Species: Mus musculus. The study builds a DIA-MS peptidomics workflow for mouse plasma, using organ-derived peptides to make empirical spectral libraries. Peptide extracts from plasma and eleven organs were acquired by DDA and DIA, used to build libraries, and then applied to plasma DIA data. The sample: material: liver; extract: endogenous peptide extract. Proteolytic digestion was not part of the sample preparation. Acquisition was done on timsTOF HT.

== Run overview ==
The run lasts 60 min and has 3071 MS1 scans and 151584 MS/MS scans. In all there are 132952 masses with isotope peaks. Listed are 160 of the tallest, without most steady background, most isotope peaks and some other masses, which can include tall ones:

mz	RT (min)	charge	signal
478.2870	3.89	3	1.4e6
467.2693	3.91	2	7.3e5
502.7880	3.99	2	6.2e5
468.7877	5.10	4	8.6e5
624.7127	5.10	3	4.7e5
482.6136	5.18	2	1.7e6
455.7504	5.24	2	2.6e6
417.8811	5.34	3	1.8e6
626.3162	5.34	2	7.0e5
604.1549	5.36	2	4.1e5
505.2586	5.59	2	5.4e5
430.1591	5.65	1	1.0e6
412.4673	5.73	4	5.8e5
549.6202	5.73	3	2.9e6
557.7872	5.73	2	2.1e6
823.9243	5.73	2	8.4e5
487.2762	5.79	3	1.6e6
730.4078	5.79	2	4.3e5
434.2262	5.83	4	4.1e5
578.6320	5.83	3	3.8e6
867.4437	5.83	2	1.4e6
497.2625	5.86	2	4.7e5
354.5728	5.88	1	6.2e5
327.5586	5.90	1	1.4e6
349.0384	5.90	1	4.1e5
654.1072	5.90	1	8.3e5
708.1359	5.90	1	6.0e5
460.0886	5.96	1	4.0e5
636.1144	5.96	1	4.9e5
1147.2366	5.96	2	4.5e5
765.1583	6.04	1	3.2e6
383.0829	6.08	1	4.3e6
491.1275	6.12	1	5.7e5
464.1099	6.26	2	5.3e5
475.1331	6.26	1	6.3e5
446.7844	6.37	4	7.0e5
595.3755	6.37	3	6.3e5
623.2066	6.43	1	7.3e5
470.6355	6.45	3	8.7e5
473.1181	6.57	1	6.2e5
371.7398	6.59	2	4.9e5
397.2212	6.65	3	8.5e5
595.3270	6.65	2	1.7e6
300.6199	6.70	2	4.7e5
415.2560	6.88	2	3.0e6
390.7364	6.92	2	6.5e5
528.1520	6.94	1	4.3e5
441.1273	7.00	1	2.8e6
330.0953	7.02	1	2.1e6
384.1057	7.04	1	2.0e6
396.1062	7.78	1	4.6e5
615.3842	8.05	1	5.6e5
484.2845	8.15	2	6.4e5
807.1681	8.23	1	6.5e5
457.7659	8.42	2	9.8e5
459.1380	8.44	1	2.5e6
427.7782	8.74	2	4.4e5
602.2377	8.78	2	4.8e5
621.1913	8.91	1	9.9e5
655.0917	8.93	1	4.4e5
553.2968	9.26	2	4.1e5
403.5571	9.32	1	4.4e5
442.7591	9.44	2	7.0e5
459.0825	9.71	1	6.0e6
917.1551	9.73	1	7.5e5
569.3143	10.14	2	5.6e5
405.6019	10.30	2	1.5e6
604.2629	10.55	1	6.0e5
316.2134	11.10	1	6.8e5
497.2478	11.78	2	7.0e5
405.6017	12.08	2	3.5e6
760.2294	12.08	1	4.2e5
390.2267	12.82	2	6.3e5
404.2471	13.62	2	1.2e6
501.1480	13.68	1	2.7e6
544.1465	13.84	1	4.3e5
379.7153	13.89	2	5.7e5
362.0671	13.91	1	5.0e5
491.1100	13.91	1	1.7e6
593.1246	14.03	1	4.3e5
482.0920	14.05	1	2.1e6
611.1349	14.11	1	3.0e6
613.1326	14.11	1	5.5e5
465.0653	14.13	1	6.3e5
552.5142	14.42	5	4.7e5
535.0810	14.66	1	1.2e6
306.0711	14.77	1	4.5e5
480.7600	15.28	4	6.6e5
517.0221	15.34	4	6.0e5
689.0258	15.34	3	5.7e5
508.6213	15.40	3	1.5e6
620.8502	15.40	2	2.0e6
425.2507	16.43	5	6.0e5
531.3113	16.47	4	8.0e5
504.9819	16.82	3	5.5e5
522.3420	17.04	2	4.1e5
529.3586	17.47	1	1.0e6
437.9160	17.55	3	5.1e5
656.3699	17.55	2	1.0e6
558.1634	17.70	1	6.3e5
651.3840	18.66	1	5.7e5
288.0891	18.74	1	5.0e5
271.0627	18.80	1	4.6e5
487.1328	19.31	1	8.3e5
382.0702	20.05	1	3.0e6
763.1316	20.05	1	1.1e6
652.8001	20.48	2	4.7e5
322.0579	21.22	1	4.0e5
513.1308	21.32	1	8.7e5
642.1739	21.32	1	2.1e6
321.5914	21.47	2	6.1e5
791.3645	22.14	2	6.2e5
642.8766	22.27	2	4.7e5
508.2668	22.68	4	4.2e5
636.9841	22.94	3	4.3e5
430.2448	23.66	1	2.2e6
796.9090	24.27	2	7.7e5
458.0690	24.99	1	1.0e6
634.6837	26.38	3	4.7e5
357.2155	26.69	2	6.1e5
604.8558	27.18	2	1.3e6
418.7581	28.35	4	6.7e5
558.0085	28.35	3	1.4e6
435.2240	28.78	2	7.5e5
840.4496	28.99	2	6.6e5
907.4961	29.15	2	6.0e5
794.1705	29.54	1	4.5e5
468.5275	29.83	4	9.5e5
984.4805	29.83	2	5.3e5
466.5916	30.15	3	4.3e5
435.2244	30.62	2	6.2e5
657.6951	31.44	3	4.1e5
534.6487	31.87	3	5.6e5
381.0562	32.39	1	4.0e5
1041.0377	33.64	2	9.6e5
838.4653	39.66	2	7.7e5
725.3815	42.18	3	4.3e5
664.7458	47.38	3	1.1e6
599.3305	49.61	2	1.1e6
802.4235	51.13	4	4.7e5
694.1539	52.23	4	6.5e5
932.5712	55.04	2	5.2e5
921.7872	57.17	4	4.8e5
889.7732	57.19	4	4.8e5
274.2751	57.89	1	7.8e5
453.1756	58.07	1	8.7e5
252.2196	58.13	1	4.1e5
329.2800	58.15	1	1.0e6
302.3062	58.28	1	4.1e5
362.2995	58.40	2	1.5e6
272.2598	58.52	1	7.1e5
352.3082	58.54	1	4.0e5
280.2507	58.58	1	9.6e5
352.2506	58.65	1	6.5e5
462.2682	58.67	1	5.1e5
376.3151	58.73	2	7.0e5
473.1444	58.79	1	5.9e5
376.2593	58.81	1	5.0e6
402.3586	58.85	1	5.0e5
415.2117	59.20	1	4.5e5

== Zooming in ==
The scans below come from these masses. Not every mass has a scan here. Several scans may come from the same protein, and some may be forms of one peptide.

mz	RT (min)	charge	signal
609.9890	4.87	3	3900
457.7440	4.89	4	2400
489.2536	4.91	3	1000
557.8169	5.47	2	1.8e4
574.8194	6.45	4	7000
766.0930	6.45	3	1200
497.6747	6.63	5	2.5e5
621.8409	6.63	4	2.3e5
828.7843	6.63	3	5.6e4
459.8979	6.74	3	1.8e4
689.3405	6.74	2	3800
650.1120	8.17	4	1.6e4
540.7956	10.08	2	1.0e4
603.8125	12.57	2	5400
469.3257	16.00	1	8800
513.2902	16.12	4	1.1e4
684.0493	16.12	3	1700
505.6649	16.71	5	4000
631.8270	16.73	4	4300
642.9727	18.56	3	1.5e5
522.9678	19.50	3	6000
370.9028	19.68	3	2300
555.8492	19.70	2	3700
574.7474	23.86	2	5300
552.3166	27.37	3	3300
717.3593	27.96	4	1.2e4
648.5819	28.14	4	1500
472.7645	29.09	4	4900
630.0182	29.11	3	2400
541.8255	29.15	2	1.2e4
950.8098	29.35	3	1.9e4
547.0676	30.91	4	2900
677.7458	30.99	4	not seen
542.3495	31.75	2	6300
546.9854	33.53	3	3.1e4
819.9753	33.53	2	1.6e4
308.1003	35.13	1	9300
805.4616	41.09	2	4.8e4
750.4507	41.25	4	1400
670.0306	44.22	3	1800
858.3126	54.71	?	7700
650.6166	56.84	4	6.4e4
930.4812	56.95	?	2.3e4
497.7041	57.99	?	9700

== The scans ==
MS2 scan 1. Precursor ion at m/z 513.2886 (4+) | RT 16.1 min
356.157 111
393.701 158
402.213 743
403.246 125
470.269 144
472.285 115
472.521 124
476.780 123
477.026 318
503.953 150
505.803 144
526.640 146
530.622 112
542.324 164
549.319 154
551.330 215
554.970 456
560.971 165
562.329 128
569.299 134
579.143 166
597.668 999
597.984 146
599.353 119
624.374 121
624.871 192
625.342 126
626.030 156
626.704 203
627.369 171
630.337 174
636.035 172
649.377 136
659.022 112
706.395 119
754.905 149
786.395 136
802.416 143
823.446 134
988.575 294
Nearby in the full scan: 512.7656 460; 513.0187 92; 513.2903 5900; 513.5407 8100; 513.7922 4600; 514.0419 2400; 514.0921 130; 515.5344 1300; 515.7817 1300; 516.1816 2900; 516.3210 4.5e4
Annotated peaks: {"y5+": 542.324, "y6+ +G": 599.353, "y12++": 624.374, "b3+ +RVF": 403.246, "b6++ +ERD": 402.213, "b13++": 754.905, "b15+++ +PG": 554.970, "b16+++ +K": 597.668, "b6-NH3+": 786.395, "b6-NH3++": 393.701, "b10-NH3++": 625.342, "b15-NH3++": 823.446, "internal PPRLGQ": 649.377}
Peptide: RVFERDPPRLGQGPGKLQ
Match confidence: fairly confident
Source protein: Vascular non-inflammatory molecule 3 (Vnn3, Q9QZ25)

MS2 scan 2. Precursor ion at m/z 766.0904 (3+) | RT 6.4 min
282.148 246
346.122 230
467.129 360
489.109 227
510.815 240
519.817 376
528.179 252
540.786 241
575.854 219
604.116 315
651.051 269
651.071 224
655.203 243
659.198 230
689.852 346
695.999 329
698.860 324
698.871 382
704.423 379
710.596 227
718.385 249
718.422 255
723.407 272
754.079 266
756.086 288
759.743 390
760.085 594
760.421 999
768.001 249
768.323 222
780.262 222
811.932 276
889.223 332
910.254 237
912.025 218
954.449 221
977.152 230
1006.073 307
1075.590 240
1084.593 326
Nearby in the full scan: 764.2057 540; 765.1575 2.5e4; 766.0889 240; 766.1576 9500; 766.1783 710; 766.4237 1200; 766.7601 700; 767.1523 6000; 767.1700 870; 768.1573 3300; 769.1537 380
Annotated peaks: {"y10++": 575.854, "y12++ +KE": 704.423, "y16++": 912.025, "y17+++ +K": 651.051, "b3+ +ESE": 346.122, "b12++": 698.860, "b19++": 1075.590, "b12-H2O++": 689.852, "prec-H2O+++": 760.085, "prec-NH3+++": 760.421}
Peptide: ESEKSAKEKELHPKTQSVLK
Match confidence: fairly confident
Source protein: NADH dehydrogenase [ubiquinone] flavoprotein 3, mitochondrial (Ndufv3, Q8BK30)

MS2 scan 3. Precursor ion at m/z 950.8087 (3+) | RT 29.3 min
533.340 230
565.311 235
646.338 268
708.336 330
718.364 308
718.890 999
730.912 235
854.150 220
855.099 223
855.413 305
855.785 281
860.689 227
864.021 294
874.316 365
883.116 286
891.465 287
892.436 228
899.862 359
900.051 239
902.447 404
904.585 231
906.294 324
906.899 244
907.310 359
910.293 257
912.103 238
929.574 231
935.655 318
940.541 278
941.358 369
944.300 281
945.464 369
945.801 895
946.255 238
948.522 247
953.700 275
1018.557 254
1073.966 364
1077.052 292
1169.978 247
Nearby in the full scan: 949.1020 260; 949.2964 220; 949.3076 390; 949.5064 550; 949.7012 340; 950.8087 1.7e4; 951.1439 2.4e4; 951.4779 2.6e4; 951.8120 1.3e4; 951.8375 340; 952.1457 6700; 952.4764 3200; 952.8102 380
Annotated peaks: {"y11++": 708.336, "y21+++": 855.099, "b8+": 940.541}
Peptide: WTSPQVIKETHKPLGDWRYSYMQ
Match confidence: tentative
Source protein: Delta-1-pyrroline-5-carboxylate dehydrogenase, mitochondrial (Aldh4a1, Q8CHT0), if the peptide is right

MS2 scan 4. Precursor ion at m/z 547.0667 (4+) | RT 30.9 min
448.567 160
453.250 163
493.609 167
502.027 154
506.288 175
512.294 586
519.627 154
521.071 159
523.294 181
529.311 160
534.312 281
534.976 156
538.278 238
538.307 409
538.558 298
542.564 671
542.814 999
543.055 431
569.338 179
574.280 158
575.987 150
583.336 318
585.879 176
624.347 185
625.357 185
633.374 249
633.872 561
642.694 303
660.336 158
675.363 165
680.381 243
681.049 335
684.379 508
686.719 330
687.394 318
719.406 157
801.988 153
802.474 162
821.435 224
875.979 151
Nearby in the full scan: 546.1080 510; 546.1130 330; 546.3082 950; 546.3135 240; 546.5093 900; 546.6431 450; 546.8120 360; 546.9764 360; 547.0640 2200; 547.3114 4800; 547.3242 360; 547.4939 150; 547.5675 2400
Annotated peaks: {"y4+": 512.294, "y5+ +A": 583.336, "y6+ +T": 684.379, "y7+ +H": 821.435, "b11++": 633.374, "b14+++ +VHT": 534.976, "b4-NH3+": 453.250, "b6-NH3+": 680.381, "prec-H2O++++": 542.564, "prec-NH3++++": 542.814}
Peptide: KNNLNLLRDLAVHTAHSLR
Match confidence: fairly confident
Source protein: Alanyl-tRNA editing protein Aarsd1 (Aarsd1, Q3THG9)

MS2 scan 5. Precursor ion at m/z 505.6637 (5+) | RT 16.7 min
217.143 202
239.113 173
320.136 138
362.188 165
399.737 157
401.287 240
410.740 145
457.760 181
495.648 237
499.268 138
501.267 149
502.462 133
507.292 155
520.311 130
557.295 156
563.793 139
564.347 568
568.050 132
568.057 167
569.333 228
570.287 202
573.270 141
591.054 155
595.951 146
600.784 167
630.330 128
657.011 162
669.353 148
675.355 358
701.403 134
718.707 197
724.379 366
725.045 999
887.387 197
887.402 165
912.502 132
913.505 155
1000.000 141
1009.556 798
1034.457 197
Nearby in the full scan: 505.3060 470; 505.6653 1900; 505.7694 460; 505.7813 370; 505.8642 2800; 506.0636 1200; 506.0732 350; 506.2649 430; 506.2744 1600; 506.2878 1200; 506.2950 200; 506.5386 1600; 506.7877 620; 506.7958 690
Annotated peaks: {"y3+ +ILR": 401.287, "y4+ +Y": 564.347, "y5+ +H": 701.403, "y6++ +P": 399.737, "y8+ +GG": 912.502, "y9+ +P": 1009.556, "y10++ +K": 569.333, "y20+++": 675.355, "y21+++ +F": 724.379, "b2-H2O+": 239.113}
Peptide: QQPFGGARASGTNDKPGGPHYILR
Match confidence: fairly confident
Source protein: Delta-1-pyrroline-5-carboxylate dehydrogenase, mitochondrial (Aldh4a1, Q8CHT0)

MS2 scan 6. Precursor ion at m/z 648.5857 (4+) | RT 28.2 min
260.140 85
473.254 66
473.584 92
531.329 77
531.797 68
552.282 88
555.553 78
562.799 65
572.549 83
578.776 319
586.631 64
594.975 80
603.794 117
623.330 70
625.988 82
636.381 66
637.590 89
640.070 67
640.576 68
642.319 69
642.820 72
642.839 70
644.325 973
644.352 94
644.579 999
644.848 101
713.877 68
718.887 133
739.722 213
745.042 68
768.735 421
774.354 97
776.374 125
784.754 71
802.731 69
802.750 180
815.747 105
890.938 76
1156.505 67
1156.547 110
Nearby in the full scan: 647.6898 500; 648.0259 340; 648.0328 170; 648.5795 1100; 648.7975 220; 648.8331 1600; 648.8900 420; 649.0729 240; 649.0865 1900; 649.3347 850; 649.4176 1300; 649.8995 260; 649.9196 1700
Annotated peaks: {"y5+": 774.354, "y9+": 1156.547, "y9++": 578.776, "y10++ +K": 642.820, "y18+++": 739.722, "y19+++ +S": 768.735, "a2+": 260.140, "prec-NH3++++": 644.325, "prec-NH3++++ 13C": 644.579}
Peptide: WTSPQVIKETHKPLGDWRYSY
Match confidence: fairly confident
Source protein: Delta-1-pyrroline-5-carboxylate dehydrogenase, mitochondrial (Aldh4a1, Q8CHT0)

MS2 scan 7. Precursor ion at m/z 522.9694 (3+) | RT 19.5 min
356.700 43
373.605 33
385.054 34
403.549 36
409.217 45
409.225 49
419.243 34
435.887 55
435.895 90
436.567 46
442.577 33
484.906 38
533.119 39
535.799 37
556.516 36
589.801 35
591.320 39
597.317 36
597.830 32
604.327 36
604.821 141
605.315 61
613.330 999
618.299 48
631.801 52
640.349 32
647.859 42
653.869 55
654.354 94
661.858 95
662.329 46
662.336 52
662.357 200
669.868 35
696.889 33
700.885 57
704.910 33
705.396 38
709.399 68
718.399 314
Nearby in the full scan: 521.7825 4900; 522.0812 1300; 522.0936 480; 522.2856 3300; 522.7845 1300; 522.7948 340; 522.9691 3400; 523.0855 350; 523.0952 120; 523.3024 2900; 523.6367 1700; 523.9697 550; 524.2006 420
Annotated peaks: {"b6+": 654.354, "b11++": 613.330, "b12++ +P": 661.858, "b13++ +I": 718.399, "b11-H2O++": 604.327, "b11-NH3++": 604.821, "b13-H2O++": 709.399}
Peptide: KHTSSLKVTNEPIL
Match confidence: fairly confident
Source protein: Delta-1-pyrroline-5-carboxylate dehydrogenase, mitochondrial (Aldh4a1, Q8CHT0)

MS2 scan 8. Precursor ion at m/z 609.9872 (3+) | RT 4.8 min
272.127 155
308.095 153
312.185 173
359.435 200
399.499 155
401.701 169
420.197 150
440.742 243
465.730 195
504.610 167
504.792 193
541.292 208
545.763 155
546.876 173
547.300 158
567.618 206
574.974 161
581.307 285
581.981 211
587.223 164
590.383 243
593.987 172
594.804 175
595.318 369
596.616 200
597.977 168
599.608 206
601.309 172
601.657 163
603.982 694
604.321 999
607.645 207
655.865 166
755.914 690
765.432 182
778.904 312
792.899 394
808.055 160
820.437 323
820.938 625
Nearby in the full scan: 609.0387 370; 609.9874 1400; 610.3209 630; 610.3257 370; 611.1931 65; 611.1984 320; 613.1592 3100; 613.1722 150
Annotated peaks: {"y5++": 312.185, "y7++ +EK": 440.742, "y8++ +K": 504.792, "y13++": 755.914, "y14++ +E": 820.437, "b14++": 792.899, "b9-H2O++": 465.730, "prec-H2O+++": 603.982, "prec-NH3+++": 604.321, "y14++ 13C": 820.938}
Peptide: STESEKSAKEKELHPK
Match confidence: fairly confident
Source protein: NADH dehydrogenase [ubiquinone] flavoprotein 3, mitochondrial (Ndufv3, Q8BK30)

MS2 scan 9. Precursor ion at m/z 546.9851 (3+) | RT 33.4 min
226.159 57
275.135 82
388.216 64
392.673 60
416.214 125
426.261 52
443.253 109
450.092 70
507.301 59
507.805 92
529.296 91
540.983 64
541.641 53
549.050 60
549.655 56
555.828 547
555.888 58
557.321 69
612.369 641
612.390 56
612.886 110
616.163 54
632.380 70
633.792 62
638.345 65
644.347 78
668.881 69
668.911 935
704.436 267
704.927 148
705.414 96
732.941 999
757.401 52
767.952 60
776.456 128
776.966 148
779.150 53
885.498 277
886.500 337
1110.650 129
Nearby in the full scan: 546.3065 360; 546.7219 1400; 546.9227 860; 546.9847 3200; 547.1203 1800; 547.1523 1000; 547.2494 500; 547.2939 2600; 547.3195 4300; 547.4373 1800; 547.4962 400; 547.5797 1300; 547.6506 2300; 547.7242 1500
Annotated peaks: {"y8+": 885.498, "y8++": 443.253, "y9++ +K": 507.301, "y10+ +P": 1110.650, "y10++": 555.828, "y11++ +L": 612.369, "y12++ +L": 668.911, "y13++ +A": 704.436, "y14++ +G": 732.941, "y15++ +S": 776.456, "b5+": 416.214, "b6+ +L": 529.296, "prec-H2O+++": 540.983}
Peptide: SSGALLPKPQMRGLLA
Match confidence: confident
Source protein: Cytochrome c oxidase subunit 6C (Cox6c, Q9CPQ1)

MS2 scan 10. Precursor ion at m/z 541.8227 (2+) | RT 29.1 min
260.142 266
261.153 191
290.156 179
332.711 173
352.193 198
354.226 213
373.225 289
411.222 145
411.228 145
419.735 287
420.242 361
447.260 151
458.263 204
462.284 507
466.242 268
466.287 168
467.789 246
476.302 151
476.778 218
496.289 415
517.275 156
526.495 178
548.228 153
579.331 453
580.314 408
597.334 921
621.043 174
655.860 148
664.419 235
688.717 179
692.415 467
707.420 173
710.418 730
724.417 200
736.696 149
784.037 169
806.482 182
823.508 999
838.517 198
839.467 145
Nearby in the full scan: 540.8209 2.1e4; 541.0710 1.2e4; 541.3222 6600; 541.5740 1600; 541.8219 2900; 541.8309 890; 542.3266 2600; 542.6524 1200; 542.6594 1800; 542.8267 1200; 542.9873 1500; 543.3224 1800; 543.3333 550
Annotated peaks: {"y4+": 496.289, "y5+ +T": 597.334, "y6+ +L": 710.418, "y7+ +L": 823.508, "y8++ +K": 476.302, "b2+ +MK": 260.142, "b3+ +L": 373.225, "b6+ +LTH": 724.417, "b7++ +N": 419.735, "y5-NH3+": 580.314, "y7-NH3+": 806.482, "y8-NH3++": 467.789, "b7-NH3++": 411.222, "internal LTHN": 466.242}
Peptide: MKLLTHNLL
Match confidence: confident
Source protein: Multifunctional methyltransferase subunit TRM112-like protein (Trmt112, Q9DCG9)

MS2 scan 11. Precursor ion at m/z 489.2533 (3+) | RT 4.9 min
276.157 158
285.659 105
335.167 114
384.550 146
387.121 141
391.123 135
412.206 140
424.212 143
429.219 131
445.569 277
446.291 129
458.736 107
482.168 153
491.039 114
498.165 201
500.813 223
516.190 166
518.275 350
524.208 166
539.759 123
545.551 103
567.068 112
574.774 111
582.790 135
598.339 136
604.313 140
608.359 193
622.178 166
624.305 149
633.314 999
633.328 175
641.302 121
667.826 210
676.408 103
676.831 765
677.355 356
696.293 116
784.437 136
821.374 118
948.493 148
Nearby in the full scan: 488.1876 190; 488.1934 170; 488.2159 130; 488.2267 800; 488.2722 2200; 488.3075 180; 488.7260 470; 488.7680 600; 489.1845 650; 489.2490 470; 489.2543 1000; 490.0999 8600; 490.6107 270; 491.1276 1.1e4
Annotated peaks: {"y2+ +KE": 276.157, "y8+": 948.493, "y9++ +S": 518.275, "y10++ +E": 582.790, "y11++ +T": 633.314, "y12++ +S": 676.831, "y11-H2O++": 624.305, "y12-H2O++": 667.826}
Peptide: LSTESEKSAKEKE
Match confidence: confident
Source protein: NADH dehydrogenase [ubiquinone] flavoprotein 3, mitochondrial (Ndufv3, Q8BK30)

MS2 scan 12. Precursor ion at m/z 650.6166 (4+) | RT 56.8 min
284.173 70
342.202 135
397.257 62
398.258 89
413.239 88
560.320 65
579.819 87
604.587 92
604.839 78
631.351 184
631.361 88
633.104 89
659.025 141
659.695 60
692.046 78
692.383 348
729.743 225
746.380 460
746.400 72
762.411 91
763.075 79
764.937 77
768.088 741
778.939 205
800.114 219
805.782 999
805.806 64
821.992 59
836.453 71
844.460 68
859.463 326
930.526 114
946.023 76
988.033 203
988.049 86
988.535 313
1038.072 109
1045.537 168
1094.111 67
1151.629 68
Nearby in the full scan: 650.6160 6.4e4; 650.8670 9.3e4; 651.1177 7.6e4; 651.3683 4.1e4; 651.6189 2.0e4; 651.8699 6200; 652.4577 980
Annotated peaks: {"y2+ +HK": 284.173, "y3+ +L": 397.257, "y4+ +Y": 560.320, "y5+ +A": 631.361, "y6+ +D": 746.380, "y7+ +L": 859.463, "y8+ +W": 1045.537, "y9++ +L": 579.819, "y14++": 844.460, "y17++ +SSL": 988.033, "y17+++": 659.025, "y18+++ +V": 692.046, "y19++ +I": 1094.111, "y19+++": 729.743, "y20++ +D": 1151.629, "y20+++": 768.088, "y21+++ +I": 805.782, "y21++++": 604.587, "b4+": 413.239, "internal LID": 342.202, "y21++++ 13C": 604.839, "y17++ 13C": 988.535}
Peptide: ALIDIVSSLKKSGELWLDAYLHK
Match confidence: confident
Source protein: Acyl-CoA 6-desaturase (Fads2, Q9Z0R9)

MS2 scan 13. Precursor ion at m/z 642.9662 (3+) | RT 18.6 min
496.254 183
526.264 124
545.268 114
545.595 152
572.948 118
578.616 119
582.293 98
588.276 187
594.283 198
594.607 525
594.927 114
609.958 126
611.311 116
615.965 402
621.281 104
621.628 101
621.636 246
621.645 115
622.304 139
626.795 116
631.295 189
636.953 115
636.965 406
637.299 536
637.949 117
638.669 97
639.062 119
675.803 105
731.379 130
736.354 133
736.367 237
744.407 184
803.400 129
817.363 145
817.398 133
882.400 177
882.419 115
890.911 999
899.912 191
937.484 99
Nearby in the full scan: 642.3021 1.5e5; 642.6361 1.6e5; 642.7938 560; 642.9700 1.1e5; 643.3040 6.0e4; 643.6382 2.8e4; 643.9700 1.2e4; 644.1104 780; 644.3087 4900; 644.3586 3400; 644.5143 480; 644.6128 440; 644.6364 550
Annotated peaks: {"b4+": 496.254, "b13++": 817.398, "b14++ +M[Oxidation]": 890.911, "b14-NH3++": 882.400, "prec-CH4SO+++": 621.636, "prec-H2O+++": 636.965, "prec-NH3+++": 637.299, "internal DWRY": 621.281}
Peptide: ETHKPLGDWRYSYM[Oxidation]Q
Match confidence: tentative
Source protein: Delta-1-pyrroline-5-carboxylate dehydrogenase, mitochondrial (Aldh4a1, Q8CHT0), if the peptide is right

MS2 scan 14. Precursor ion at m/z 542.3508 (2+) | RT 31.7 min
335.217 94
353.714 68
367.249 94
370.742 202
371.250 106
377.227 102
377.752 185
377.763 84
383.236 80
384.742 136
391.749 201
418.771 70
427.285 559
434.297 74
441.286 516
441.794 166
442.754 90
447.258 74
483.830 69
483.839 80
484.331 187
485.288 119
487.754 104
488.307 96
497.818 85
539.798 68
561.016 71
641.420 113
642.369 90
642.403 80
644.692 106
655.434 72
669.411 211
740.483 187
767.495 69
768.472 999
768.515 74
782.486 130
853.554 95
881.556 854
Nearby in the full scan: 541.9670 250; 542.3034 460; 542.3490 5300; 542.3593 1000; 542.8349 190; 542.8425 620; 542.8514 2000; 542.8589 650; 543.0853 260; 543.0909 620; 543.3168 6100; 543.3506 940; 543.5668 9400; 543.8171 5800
Annotated peaks: {"b4+": 485.288, "b6+ +AL": 669.411, "b7+ +V": 768.472, "b7++": 384.742, "b8+ +I": 881.556, "b8++": 441.286, "b9++ +L": 497.818, "a7+": 740.483}
Peptide: [Acetyl]-ASKRALVILA
Match confidence: confident
Source protein: Parkinson disease protein 7 homolog (Park7, Q99LX0)

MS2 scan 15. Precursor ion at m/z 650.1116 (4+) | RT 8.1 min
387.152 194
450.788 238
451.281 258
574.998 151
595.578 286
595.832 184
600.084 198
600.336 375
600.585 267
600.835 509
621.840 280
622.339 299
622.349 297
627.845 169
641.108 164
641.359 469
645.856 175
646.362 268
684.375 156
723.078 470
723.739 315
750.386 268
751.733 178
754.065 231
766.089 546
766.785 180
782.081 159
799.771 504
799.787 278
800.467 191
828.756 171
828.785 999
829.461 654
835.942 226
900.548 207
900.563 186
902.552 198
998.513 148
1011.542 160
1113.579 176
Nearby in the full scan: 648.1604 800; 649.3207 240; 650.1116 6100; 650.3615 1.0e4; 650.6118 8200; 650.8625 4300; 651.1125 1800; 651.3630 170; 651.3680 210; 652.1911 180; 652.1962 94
Annotated peaks: {"y8+": 900.548, "y8++": 450.788, "y19+++": 723.078, "y20+++ +E": 766.089, "y21+++ +T": 799.771, "y21++++": 600.084, "y22+++ +S": 828.785, "y22++++": 621.840, "prec-NH3++++": 645.856, "internal PKTQSV": 641.359, "y21++++ 13C": 600.336, "y21++++ 13C2": 600.585, "y21++++ 13C3": 600.835}
Peptide: LSTESEKSAKEKELHPKTQSVLK
Match confidence: tentative
Source protein: NADH dehydrogenase [ubiquinone] flavoprotein 3, mitochondrial (Ndufv3, Q8BK30), if the peptide is right

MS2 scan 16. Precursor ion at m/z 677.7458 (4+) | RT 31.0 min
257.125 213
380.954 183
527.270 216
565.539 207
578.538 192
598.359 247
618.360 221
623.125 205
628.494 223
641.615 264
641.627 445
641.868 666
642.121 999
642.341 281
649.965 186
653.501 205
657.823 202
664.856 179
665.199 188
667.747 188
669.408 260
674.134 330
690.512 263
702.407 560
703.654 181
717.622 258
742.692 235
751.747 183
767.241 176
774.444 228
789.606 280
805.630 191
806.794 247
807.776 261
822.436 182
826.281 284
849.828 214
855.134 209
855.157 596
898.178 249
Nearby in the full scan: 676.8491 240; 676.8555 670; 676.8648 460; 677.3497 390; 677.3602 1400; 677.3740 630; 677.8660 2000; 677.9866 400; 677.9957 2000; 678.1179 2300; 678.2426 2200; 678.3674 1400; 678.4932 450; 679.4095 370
Annotated peaks: none
Peptide: no peptide assigned

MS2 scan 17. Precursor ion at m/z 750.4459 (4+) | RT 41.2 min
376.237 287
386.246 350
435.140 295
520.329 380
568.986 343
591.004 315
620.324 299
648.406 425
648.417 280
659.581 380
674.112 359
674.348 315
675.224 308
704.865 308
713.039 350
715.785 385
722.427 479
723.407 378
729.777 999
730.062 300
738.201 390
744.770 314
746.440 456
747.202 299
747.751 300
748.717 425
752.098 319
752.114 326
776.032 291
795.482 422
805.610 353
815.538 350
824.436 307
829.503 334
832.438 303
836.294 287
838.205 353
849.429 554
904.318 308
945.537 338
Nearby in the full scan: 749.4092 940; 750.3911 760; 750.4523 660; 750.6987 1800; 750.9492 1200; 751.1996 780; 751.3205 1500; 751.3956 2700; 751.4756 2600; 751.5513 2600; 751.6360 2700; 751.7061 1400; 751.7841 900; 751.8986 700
Annotated peaks: none
Peptide: unidentified

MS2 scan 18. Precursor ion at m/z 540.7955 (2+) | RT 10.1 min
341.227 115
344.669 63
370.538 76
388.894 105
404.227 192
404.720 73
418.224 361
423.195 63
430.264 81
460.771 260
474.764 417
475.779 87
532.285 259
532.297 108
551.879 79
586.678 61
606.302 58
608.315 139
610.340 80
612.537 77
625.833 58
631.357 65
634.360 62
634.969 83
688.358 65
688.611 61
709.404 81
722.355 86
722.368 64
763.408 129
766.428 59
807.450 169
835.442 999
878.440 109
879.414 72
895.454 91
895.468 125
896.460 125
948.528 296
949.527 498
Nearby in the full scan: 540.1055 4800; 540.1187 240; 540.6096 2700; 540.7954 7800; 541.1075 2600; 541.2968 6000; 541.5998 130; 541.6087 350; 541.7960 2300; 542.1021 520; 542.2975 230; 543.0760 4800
Annotated peaks: {"y6+": 610.340, "y7+ +V": 709.404, "y8+ +G": 766.428, "y9+ +E": 895.468, "b6+": 608.315, "b8+ +GG": 722.355, "b9+ +L": 835.442, "b9++": 418.224, "b10+ +I": 948.528, "b10++": 474.764, "y9-NH3+": 878.440, "a9+": 807.450, "prec-NH3++": 532.285}
Peptide: GKEGVHGGLIN
Match confidence: confident
Source protein: Profilin-1 (Pfn1, P62962)

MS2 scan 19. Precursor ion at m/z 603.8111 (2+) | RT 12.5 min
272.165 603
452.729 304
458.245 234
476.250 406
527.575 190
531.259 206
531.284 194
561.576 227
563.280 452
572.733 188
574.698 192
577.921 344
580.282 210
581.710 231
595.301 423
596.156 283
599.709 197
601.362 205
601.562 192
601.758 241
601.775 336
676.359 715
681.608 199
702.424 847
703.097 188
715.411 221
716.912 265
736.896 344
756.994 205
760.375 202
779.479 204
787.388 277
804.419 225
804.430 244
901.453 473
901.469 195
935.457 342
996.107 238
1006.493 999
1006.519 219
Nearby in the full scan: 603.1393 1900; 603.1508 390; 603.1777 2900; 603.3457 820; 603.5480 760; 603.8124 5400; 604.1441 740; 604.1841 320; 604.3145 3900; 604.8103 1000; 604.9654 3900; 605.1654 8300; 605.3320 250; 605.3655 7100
Annotated peaks: {"y4+": 476.250, "y5+ +S": 563.280, "y6+ +I": 676.359, "y7+ +Q": 804.419, "y8+ +M": 935.457, "y9+ +A": 1006.493, "b3+ +TVA": 272.165, "b5+ +MQ": 531.259, "y4-H2O+": 458.245, "y7-NH3+": 787.388, "prec-NH3++": 595.301}
Peptide: TVAMQISQKNS
Match confidence: confident
Source protein: Aldehyde dehydrogenase, cytosolic 1 (Aldh1a7, O35945)

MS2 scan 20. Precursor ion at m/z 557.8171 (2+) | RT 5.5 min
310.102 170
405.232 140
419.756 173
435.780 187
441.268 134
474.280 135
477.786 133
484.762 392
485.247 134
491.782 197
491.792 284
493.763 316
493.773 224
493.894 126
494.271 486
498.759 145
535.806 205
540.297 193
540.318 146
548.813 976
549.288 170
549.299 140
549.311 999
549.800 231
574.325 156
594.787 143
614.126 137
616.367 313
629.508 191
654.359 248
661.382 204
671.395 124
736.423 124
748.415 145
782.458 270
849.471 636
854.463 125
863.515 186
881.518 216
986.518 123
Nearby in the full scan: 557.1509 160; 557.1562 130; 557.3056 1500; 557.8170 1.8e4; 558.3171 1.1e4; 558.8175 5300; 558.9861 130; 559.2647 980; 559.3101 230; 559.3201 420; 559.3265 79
Annotated peaks: {"y6+": 661.382, "y7+ +S": 748.415, "y8+ +T": 849.471, "y9+ +H": 986.518, "y9++": 493.763, "b6+": 654.359, "b7+ +K": 782.458, "b8+ +V": 881.518, "b8++": 441.268, "b9++ +T": 491.792, "y9-H2O++": 484.762, "y9-NH3++": 485.247, "b8-H2O+": 863.515, "prec-H2O++": 548.813, "prec-NH3++": 549.299, "prec-H2O++ 13C": 549.311}
Peptide: KHTSSLKVTN
Match confidence: confident
Source protein: Delta-1-pyrroline-5-carboxylate dehydrogenase, mitochondrial (Aldh4a1, Q8CHT0)

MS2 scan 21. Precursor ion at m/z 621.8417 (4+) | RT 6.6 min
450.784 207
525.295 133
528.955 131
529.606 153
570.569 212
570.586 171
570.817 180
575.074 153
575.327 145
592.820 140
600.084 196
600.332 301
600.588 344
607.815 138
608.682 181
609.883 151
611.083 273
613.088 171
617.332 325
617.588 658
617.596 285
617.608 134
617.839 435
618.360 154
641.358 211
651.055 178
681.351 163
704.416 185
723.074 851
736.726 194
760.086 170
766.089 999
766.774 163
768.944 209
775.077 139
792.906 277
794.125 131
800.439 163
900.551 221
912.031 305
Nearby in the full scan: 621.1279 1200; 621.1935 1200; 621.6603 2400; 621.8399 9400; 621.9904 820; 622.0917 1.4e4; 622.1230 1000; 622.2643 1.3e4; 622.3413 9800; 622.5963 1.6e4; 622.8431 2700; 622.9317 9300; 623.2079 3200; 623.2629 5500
Against scan 2, this peptide measures about 188.09 Da heavier. The peaks in common include that scan's y12++, y16++ and y17+++. Moved by the same mass, divided by the ion's charge: that scan's b12++ to 792.906 (b14++ here).
Annotated peaks: {"y8+": 900.551, "y8++": 450.784, "y12++": 704.416, "y13++ +E": 768.944, "y16++ +SAK": 912.031, "y17+++ +K": 651.055, "y19+++ +SE": 723.074, "y20+++ +E": 766.089, "y21++++ +T": 600.084, "b14++": 792.906, "prec-H2O++++": 617.332, "prec-NH3++++": 617.588, "y21++++ 13C": 600.332, "y21++++ 13C2": 600.588, "prec-NH3++++ 13C": 617.839}
Peptide: STESEKSAKEKELHPKTQSVLK
Match confidence: fairly confident
Source protein: NADH dehydrogenase [ubiquinone] flavoprotein 3, mitochondrial (Ndufv3, Q8BK30)

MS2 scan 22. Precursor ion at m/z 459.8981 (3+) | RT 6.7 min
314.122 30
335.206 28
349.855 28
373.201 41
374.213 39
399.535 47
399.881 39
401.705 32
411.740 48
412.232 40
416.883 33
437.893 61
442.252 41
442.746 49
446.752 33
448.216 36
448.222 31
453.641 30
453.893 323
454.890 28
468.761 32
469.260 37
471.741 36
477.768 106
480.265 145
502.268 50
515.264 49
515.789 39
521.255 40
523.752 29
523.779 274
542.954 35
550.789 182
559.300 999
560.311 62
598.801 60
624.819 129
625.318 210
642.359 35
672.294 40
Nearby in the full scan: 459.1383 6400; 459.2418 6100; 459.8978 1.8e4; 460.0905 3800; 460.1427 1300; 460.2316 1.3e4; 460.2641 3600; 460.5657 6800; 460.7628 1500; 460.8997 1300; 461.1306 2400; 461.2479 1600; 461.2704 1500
Annotated peaks: {"y6++": 411.740, "y7++ +H": 480.265, "y8++ +S": 523.779, "y9++ +A": 559.300, "y9+++": 373.201, "y10++ +M": 624.819, "y10+++": 416.883, "b10++": 598.801, "y8-NH3++": 515.264, "y9-NH3++": 550.789, "b3-H2O+": 314.122, "prec-H2O+++": 453.893}
Peptide: EMASHLRRSQY
Match confidence: confident
Source protein: Profilin-1 (Pfn1, P62962)

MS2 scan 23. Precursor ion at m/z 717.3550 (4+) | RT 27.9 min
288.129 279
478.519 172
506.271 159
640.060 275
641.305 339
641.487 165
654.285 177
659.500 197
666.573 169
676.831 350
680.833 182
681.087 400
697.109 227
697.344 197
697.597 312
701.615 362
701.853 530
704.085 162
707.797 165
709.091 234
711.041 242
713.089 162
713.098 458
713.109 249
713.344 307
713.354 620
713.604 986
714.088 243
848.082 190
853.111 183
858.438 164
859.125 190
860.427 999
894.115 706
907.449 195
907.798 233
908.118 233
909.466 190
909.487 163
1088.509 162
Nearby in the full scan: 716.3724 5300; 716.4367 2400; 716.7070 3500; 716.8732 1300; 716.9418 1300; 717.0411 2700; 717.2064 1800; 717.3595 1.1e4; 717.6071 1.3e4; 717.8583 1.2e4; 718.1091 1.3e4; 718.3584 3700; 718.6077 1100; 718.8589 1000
Annotated peaks: {"y21+++": 860.427, "y22+++ +T": 894.115, "b2+ +WT": 288.129, "b16++": 909.487, "b21+++": 858.438, "b22+++ +M[Oxidation]": 907.449, "y11-NH3++": 707.797, "prec-NH3++++": 713.098, "prec-NH3++++ 13C": 713.344, "prec-NH3++++ 13C": 713.354, "prec-NH3++++ 13C2": 713.604}
Peptide: WTSPQVIKETHKPLGDWRYSYM[Oxidation]Q
Match confidence: tentative
Source protein: Delta-1-pyrroline-5-carboxylate dehydrogenase, mitochondrial (Aldh4a1, Q8CHT0), if the peptide is right

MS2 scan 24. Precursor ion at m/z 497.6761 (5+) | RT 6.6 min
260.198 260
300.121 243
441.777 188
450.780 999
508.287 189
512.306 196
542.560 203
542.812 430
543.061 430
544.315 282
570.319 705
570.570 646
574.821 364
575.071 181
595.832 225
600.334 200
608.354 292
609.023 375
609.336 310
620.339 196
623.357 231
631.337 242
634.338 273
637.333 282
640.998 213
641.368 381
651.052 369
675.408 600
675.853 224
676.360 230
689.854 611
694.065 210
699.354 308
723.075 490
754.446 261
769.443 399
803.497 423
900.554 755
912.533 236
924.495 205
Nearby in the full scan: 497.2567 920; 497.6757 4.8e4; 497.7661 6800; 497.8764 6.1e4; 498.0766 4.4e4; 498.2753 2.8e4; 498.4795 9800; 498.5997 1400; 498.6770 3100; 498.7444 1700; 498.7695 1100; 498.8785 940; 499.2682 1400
Same neutral mass as scan 21, at another charge and at about the same time. Shared peaks include scan 21's y8+, y8++, y17+++ and y19+++.
Annotated peaks: {"y2+ +LK": 260.198, "y6+": 675.408, "y7+ +K": 803.497, "y8+ +P": 900.554, "y8++": 450.780, "y16+++": 608.354, "y17+++ +K": 651.052, "y18+++ +E": 694.065, "y19+++ +S": 723.075, "y8-H2O++": 441.777, "b3-H2O+": 300.121, "internal KELH": 508.287, "internal PKTQSV": 641.368}
Peptide: STESEKSAKEKELHPKTQSVLK
Match confidence: fairly confident
Source protein: NADH dehydrogenase [ubiquinone] flavoprotein 3, mitochondrial (Ndufv3, Q8BK30)

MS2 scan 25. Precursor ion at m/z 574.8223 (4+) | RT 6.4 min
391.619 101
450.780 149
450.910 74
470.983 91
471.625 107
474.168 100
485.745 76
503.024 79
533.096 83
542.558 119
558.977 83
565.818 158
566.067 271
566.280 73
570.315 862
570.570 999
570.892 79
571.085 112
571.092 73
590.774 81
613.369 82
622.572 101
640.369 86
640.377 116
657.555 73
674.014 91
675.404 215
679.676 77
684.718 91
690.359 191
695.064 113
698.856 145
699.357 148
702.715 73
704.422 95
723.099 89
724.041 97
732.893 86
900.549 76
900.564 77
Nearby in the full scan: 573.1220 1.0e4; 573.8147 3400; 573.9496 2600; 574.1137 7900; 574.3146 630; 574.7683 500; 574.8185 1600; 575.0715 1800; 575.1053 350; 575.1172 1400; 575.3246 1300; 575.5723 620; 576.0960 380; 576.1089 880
Against scan 21, this peptide measures about 188.08 Da lighter. The peaks in common include scan 21's y8+, y8++ and y12++. Shifted by that mass, divided by the ion's charge: that scan's b14++ to 698.856 (b12++ here).
Annotated peaks: {"y6+": 675.404, "y8+ +PK": 900.549, "y8++": 450.780, "y11++ +ELH": 640.369, "y12++ +K": 704.422, "y19++++": 542.558, "b12++": 698.856, "prec-H2O++++": 570.315, "prec-H2O++++ 13C": 570.570, "b12++ 13C": 699.357}
Peptide: ESEKSAKEKELHPKTQSVLK
Match confidence: tentative
Source protein: NADH dehydrogenase [ubiquinone] flavoprotein 3, mitochondrial (Ndufv3, Q8BK30), if the peptide is right

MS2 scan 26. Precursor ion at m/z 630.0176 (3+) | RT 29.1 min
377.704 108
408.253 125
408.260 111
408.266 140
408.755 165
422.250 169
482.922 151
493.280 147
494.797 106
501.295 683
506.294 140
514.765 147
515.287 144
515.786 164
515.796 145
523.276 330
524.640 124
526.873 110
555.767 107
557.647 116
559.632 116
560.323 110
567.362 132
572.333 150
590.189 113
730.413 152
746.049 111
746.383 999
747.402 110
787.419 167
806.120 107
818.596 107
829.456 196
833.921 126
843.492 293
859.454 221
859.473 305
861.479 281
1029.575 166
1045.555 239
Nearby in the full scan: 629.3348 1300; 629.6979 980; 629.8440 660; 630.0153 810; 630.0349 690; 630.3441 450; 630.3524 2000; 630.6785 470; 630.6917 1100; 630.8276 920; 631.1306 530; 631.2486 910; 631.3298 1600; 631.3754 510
Relative to scan 12, the neutral mass is about 711.41 Da lighter. Shared peaks include scan 12's y4+, y6+, y7+ and y8+.
Annotated peaks: {"y4+": 560.323, "y6+ +DA": 746.383, "y7+ +L": 859.473, "y8+ +W": 1045.555, "y8++": 523.276, "b7+": 730.413, "b8+ +L": 843.492, "b8++": 422.250, "b9+ +W": 1029.575, "b9++": 515.287, "y8-NH3++": 514.765, "b9-H2O++": 506.294, "b9++ 13C": 515.786}
Peptide: SLKKSGELWLDAYLHK
Match confidence: fairly confident
Source protein: Acyl-CoA 6-desaturase (Fads2, Q9Z0R9)

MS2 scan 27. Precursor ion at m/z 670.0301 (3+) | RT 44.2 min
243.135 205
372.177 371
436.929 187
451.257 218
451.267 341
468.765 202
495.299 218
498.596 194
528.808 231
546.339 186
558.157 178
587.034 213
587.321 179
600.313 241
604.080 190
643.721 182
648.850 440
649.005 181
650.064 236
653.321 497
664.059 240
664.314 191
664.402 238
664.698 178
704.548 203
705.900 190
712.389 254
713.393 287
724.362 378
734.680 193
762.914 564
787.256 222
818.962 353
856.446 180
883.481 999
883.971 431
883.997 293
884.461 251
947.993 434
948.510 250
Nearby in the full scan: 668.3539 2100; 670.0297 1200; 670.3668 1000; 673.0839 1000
Annotated peaks: none
Peptide: none found

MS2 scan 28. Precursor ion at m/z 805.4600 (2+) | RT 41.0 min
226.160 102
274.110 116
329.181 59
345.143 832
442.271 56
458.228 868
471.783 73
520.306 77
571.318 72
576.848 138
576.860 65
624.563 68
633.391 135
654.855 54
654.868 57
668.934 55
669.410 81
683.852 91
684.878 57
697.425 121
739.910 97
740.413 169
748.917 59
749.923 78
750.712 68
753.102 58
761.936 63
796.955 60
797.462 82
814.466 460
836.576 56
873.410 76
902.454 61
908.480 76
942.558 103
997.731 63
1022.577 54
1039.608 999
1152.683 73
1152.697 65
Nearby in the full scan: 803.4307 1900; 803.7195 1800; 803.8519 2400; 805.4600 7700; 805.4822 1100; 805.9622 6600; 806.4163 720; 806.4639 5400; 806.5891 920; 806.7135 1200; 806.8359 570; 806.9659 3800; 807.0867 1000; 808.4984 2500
Annotated peaks: {"y7+": 814.466, "y8+ +K": 942.558, "y8++": 471.783, "y9+ +P": 1039.608, "y9++": 520.306, "y10+ +L": 1152.697, "y10++": 576.848, "y11++ +L": 633.391, "y13++ +GA": 697.425, "b4+": 345.143, "b5+ +L": 458.228, "b6+ +L": 571.318, "b12++": 654.855, "b14++ +GL": 739.910, "y9-NH3+": 1022.577, "prec-NH3++": 796.955, "internal SGAL": 329.181, "b14++ 13C": 740.413, "prec-NH3++ 13C": 797.462}
Peptide: [Acetyl]-SSGALLPKPQMRGLL
Match confidence: confident
Source protein: Cytochrome c oxidase subunit 6C (Cox6c, Q9CPQ1)

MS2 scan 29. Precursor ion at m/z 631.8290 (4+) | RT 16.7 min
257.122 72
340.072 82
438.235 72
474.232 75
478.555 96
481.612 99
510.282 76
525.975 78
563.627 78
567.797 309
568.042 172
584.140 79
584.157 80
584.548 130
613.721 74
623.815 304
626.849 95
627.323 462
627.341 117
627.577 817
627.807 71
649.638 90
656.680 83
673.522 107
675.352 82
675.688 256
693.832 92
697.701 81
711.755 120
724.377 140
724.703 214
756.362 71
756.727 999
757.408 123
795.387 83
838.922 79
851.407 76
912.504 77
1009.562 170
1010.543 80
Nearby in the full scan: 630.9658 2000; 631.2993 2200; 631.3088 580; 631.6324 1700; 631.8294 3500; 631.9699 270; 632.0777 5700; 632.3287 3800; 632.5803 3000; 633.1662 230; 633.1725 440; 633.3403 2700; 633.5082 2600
Same neutral mass as scan 5, at another charge and at about the same time. Shared peaks include scan 5's y8+, y9+, y20+++ and y21+++.
Annotated peaks: {"y8+": 912.504, "y9+ +P": 1009.562, "y11++ +DK": 626.849, "y20+++": 675.352, "y21+++ +F": 724.377, "y22+++ +P": 756.727, "y22++++": 567.797, "b2+ +QQ": 257.122, "b13-H2O++": 627.807, "prec-H2O++++": 627.323, "prec-NH3++++": 627.577}
Peptide: QQPFGGARASGTNDKPGGPHYILR
Match confidence: fairly confident
Source protein: Delta-1-pyrroline-5-carboxylate dehydrogenase, mitochondrial (Aldh4a1, Q8CHT0)

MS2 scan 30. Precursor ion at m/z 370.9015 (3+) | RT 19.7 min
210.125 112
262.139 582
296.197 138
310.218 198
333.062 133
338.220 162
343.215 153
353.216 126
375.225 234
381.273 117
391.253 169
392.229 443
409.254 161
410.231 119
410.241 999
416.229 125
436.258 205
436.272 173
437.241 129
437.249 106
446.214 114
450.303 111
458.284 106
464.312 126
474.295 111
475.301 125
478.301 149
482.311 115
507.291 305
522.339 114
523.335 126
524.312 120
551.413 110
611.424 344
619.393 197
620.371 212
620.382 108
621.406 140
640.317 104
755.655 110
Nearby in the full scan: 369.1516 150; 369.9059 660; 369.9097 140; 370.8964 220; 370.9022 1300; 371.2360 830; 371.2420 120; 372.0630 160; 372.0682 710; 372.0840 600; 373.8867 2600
Annotated peaks: {"y2+ +KD": 262.139, "y3+ +L": 375.225, "y4+ +V": 474.295, "b5+": 524.312, "b2-H2O+": 210.125, "b3-H2O+": 338.220, "b4-H2O+": 409.254, "b4-NH3+": 410.241, "b5-NH3+": 507.291, "b6-H2O+": 619.393, "b6-NH3+": 620.382}
Peptide: QVKAPLVLKD
Match confidence: fairly confident
Source protein: Parkinson disease protein 7 homolog (Park7, Q99LX0)

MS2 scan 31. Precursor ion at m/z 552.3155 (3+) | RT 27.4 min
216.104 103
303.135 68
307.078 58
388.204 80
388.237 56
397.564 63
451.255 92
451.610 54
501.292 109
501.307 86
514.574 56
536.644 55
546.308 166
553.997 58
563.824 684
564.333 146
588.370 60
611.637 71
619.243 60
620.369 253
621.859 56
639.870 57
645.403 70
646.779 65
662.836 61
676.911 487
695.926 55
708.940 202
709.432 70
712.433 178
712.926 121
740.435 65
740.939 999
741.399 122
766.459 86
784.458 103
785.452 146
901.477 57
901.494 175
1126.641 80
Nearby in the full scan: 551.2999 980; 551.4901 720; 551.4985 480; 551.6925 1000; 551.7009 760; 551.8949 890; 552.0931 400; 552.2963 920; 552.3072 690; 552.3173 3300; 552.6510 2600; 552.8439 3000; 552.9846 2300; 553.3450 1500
Relative to scan 9, this peptide measures about 15.99 Da heavier. Shifted by that mass, divided by the ion's charge: scan 9's y8+ to 901.494, y8++ to 451.255, y10+ to 1126.641, y10++ to 563.824, y11++ to 620.369.
Annotated peaks: {"y8+": 901.494, "y8++": 451.255, "y10+ +PK": 1126.641, "y10++": 563.824, "y11++ +L": 620.369, "y12++ +L": 676.911, "y13++ +A": 712.433, "y14++ +G": 740.939, "y15++ +S": 784.458, "b4+": 303.135, "y11-CH4SO++": 588.370, "y14-CH4SO++": 708.940, "prec-H2O+++": 546.308}
Peptide: SSGALLPKPQM[Oxidation]RGLLA
Match confidence: fairly confident
Source protein: Cytochrome c oxidase subunit 6C (Cox6c, Q9CPQ1)

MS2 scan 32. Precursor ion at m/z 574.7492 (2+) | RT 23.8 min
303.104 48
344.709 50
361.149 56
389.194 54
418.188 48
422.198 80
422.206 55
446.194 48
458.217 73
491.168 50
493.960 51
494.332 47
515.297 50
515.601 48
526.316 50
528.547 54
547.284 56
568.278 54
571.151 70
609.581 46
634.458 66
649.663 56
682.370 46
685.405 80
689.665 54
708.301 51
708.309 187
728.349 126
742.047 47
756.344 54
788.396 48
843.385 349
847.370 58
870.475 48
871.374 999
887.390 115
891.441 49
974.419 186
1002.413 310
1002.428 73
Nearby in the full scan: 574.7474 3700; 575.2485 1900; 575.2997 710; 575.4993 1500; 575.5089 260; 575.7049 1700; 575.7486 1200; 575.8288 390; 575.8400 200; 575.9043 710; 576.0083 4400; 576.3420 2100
Annotated peaks: {"y6+": 847.370, "b3+ +DWR": 458.217, "b5+ +YS": 708.309, "b6+ +Y": 871.374, "b7+ +M": 1002.413, "a7+": 974.419}
Peptide: DWRYSYMQ
Match confidence: confident
Source protein: Delta-1-pyrroline-5-carboxylate dehydrogenase, mitochondrial (Aldh4a1, Q8CHT0)

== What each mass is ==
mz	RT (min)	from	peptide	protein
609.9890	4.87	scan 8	STESEKSAKEKELHPK	Ndufv3
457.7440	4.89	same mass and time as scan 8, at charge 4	STESEKSAKEKELHPK	Ndufv3
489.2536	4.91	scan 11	LSTESEKSAKEKE	Ndufv3
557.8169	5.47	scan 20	KHTSSLKVTN	Aldh4a1
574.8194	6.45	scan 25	ESEKSAKEKELHPKTQSVLK (uncertain)	Ndufv3, if the peptide is right
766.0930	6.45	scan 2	ESEKSAKEKELHPKTQSVLK	Ndufv3
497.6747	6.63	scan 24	STESEKSAKEKELHPKTQSVLK	Ndufv3
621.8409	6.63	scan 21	STESEKSAKEKELHPKTQSVLK	Ndufv3
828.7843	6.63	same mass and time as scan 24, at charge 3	STESEKSAKEKELHPKTQSVLK	Ndufv3
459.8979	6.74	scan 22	EMASHLRRSQY	Pfn1
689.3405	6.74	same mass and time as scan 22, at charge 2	EMASHLRRSQY	Pfn1
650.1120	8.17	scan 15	LSTESEKSAKEKELHPKTQSVLK (uncertain)	Ndufv3, if the peptide is right
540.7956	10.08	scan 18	GKEGVHGGLIN	Pfn1
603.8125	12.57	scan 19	TVAMQISQKNS	Aldh1a7
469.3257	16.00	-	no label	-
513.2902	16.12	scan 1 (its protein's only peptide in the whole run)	RVFERDPPRLGQGPGKLQ	Vnn3 (rests on one peptide)
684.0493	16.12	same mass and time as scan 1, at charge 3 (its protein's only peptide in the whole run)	RVFERDPPRLGQGPGKLQ	Vnn3 (rests on one peptide)
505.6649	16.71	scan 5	QQPFGGARASGTNDKPGGPHYILR	Aldh4a1
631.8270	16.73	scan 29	QQPFGGARASGTNDKPGGPHYILR	Aldh4a1
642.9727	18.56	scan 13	ETHKPLGDWRYSYM[Oxidation]Q (uncertain)	Aldh4a1, if the peptide is right
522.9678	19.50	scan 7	KHTSSLKVTNEPIL	Aldh4a1
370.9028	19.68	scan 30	QVKAPLVLKD	Park7
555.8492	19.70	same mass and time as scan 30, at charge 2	QVKAPLVLKD	Park7
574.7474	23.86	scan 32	DWRYSYMQ	Aldh4a1
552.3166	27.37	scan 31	SSGALLPKPQM[Oxidation]RGLLA	Cox6c
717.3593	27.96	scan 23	WTSPQVIKETHKPLGDWRYSYM[Oxidation]Q (uncertain)	Aldh4a1, if the peptide is right
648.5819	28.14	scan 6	WTSPQVIKETHKPLGDWRYSY	Aldh4a1
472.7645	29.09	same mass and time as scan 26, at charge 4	SLKKSGELWLDAYLHK	Fads2
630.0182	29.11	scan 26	SLKKSGELWLDAYLHK	Fads2
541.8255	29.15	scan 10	MKLLTHNLL	Trmt112
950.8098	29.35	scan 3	WTSPQVIKETHKPLGDWRYSYMQ (only a guess)	Aldh4a1, if the peptide is right
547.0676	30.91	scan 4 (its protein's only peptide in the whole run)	KNNLNLLRDLAVHTAHSLR	Aarsd1 (rests on one peptide)
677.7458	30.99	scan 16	no label	-
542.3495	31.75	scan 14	[Acetyl]-ASKRALVILA	Park7
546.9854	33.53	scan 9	SSGALLPKPQMRGLLA	Cox6c
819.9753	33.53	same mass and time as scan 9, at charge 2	SSGALLPKPQMRGLLA	Cox6c
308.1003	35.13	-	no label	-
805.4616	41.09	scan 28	[Acetyl]-SSGALLPKPQMRGLL	Cox6c
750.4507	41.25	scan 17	no label	-
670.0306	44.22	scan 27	no label	-
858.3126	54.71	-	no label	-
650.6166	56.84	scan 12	ALIDIVSSLKKSGELWLDAYLHK	Fads2
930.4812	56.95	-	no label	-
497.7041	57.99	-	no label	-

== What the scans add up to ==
- Scans 2, 8, 11, 21 and 24: 4 peptides of NADH dehydrogenase [ubiquinone] flavoprotein 3, mitochondrial (Ndufv3, Q8BK30). These scans cover residues 35-57 of its 104 residues. Scans 15 and 25 may belong here too.
- Scans 5, 6, 7, 20, 29 and 32: 5 peptides of Delta-1-pyrroline-5-carboxylate dehydrogenase, mitochondrial (Aldh4a1, Q8CHT0). These scans cover residues 24-37 and 516-562 of its 562 residues. Scans 3, 13 and 23 may belong here too.
- Scans 9, 28 and 31: 2 peptides of Cytochrome c oxidase subunit 6C (Cox6c, Q9CPQ1). These scans cover residues 2-17 of its 76 residues.
- Scans 12 and 26: 2 peptides of Acyl-CoA 6-desaturase (Fads2, Q9Z0R9). These scans cover residues 422-444 of its 444 residues.
- Scans 14 and 30: 2 peptides of Parkinson disease protein 7 homolog (Park7, Q99LX0). These scans cover residues 2-11 and 180-189 of its 189 residues.
- Scans 18 and 22: 2 peptides of Profilin-1 (Pfn1, P62962). These scans cover residues 115-125 and 130-140 of its 140 residues.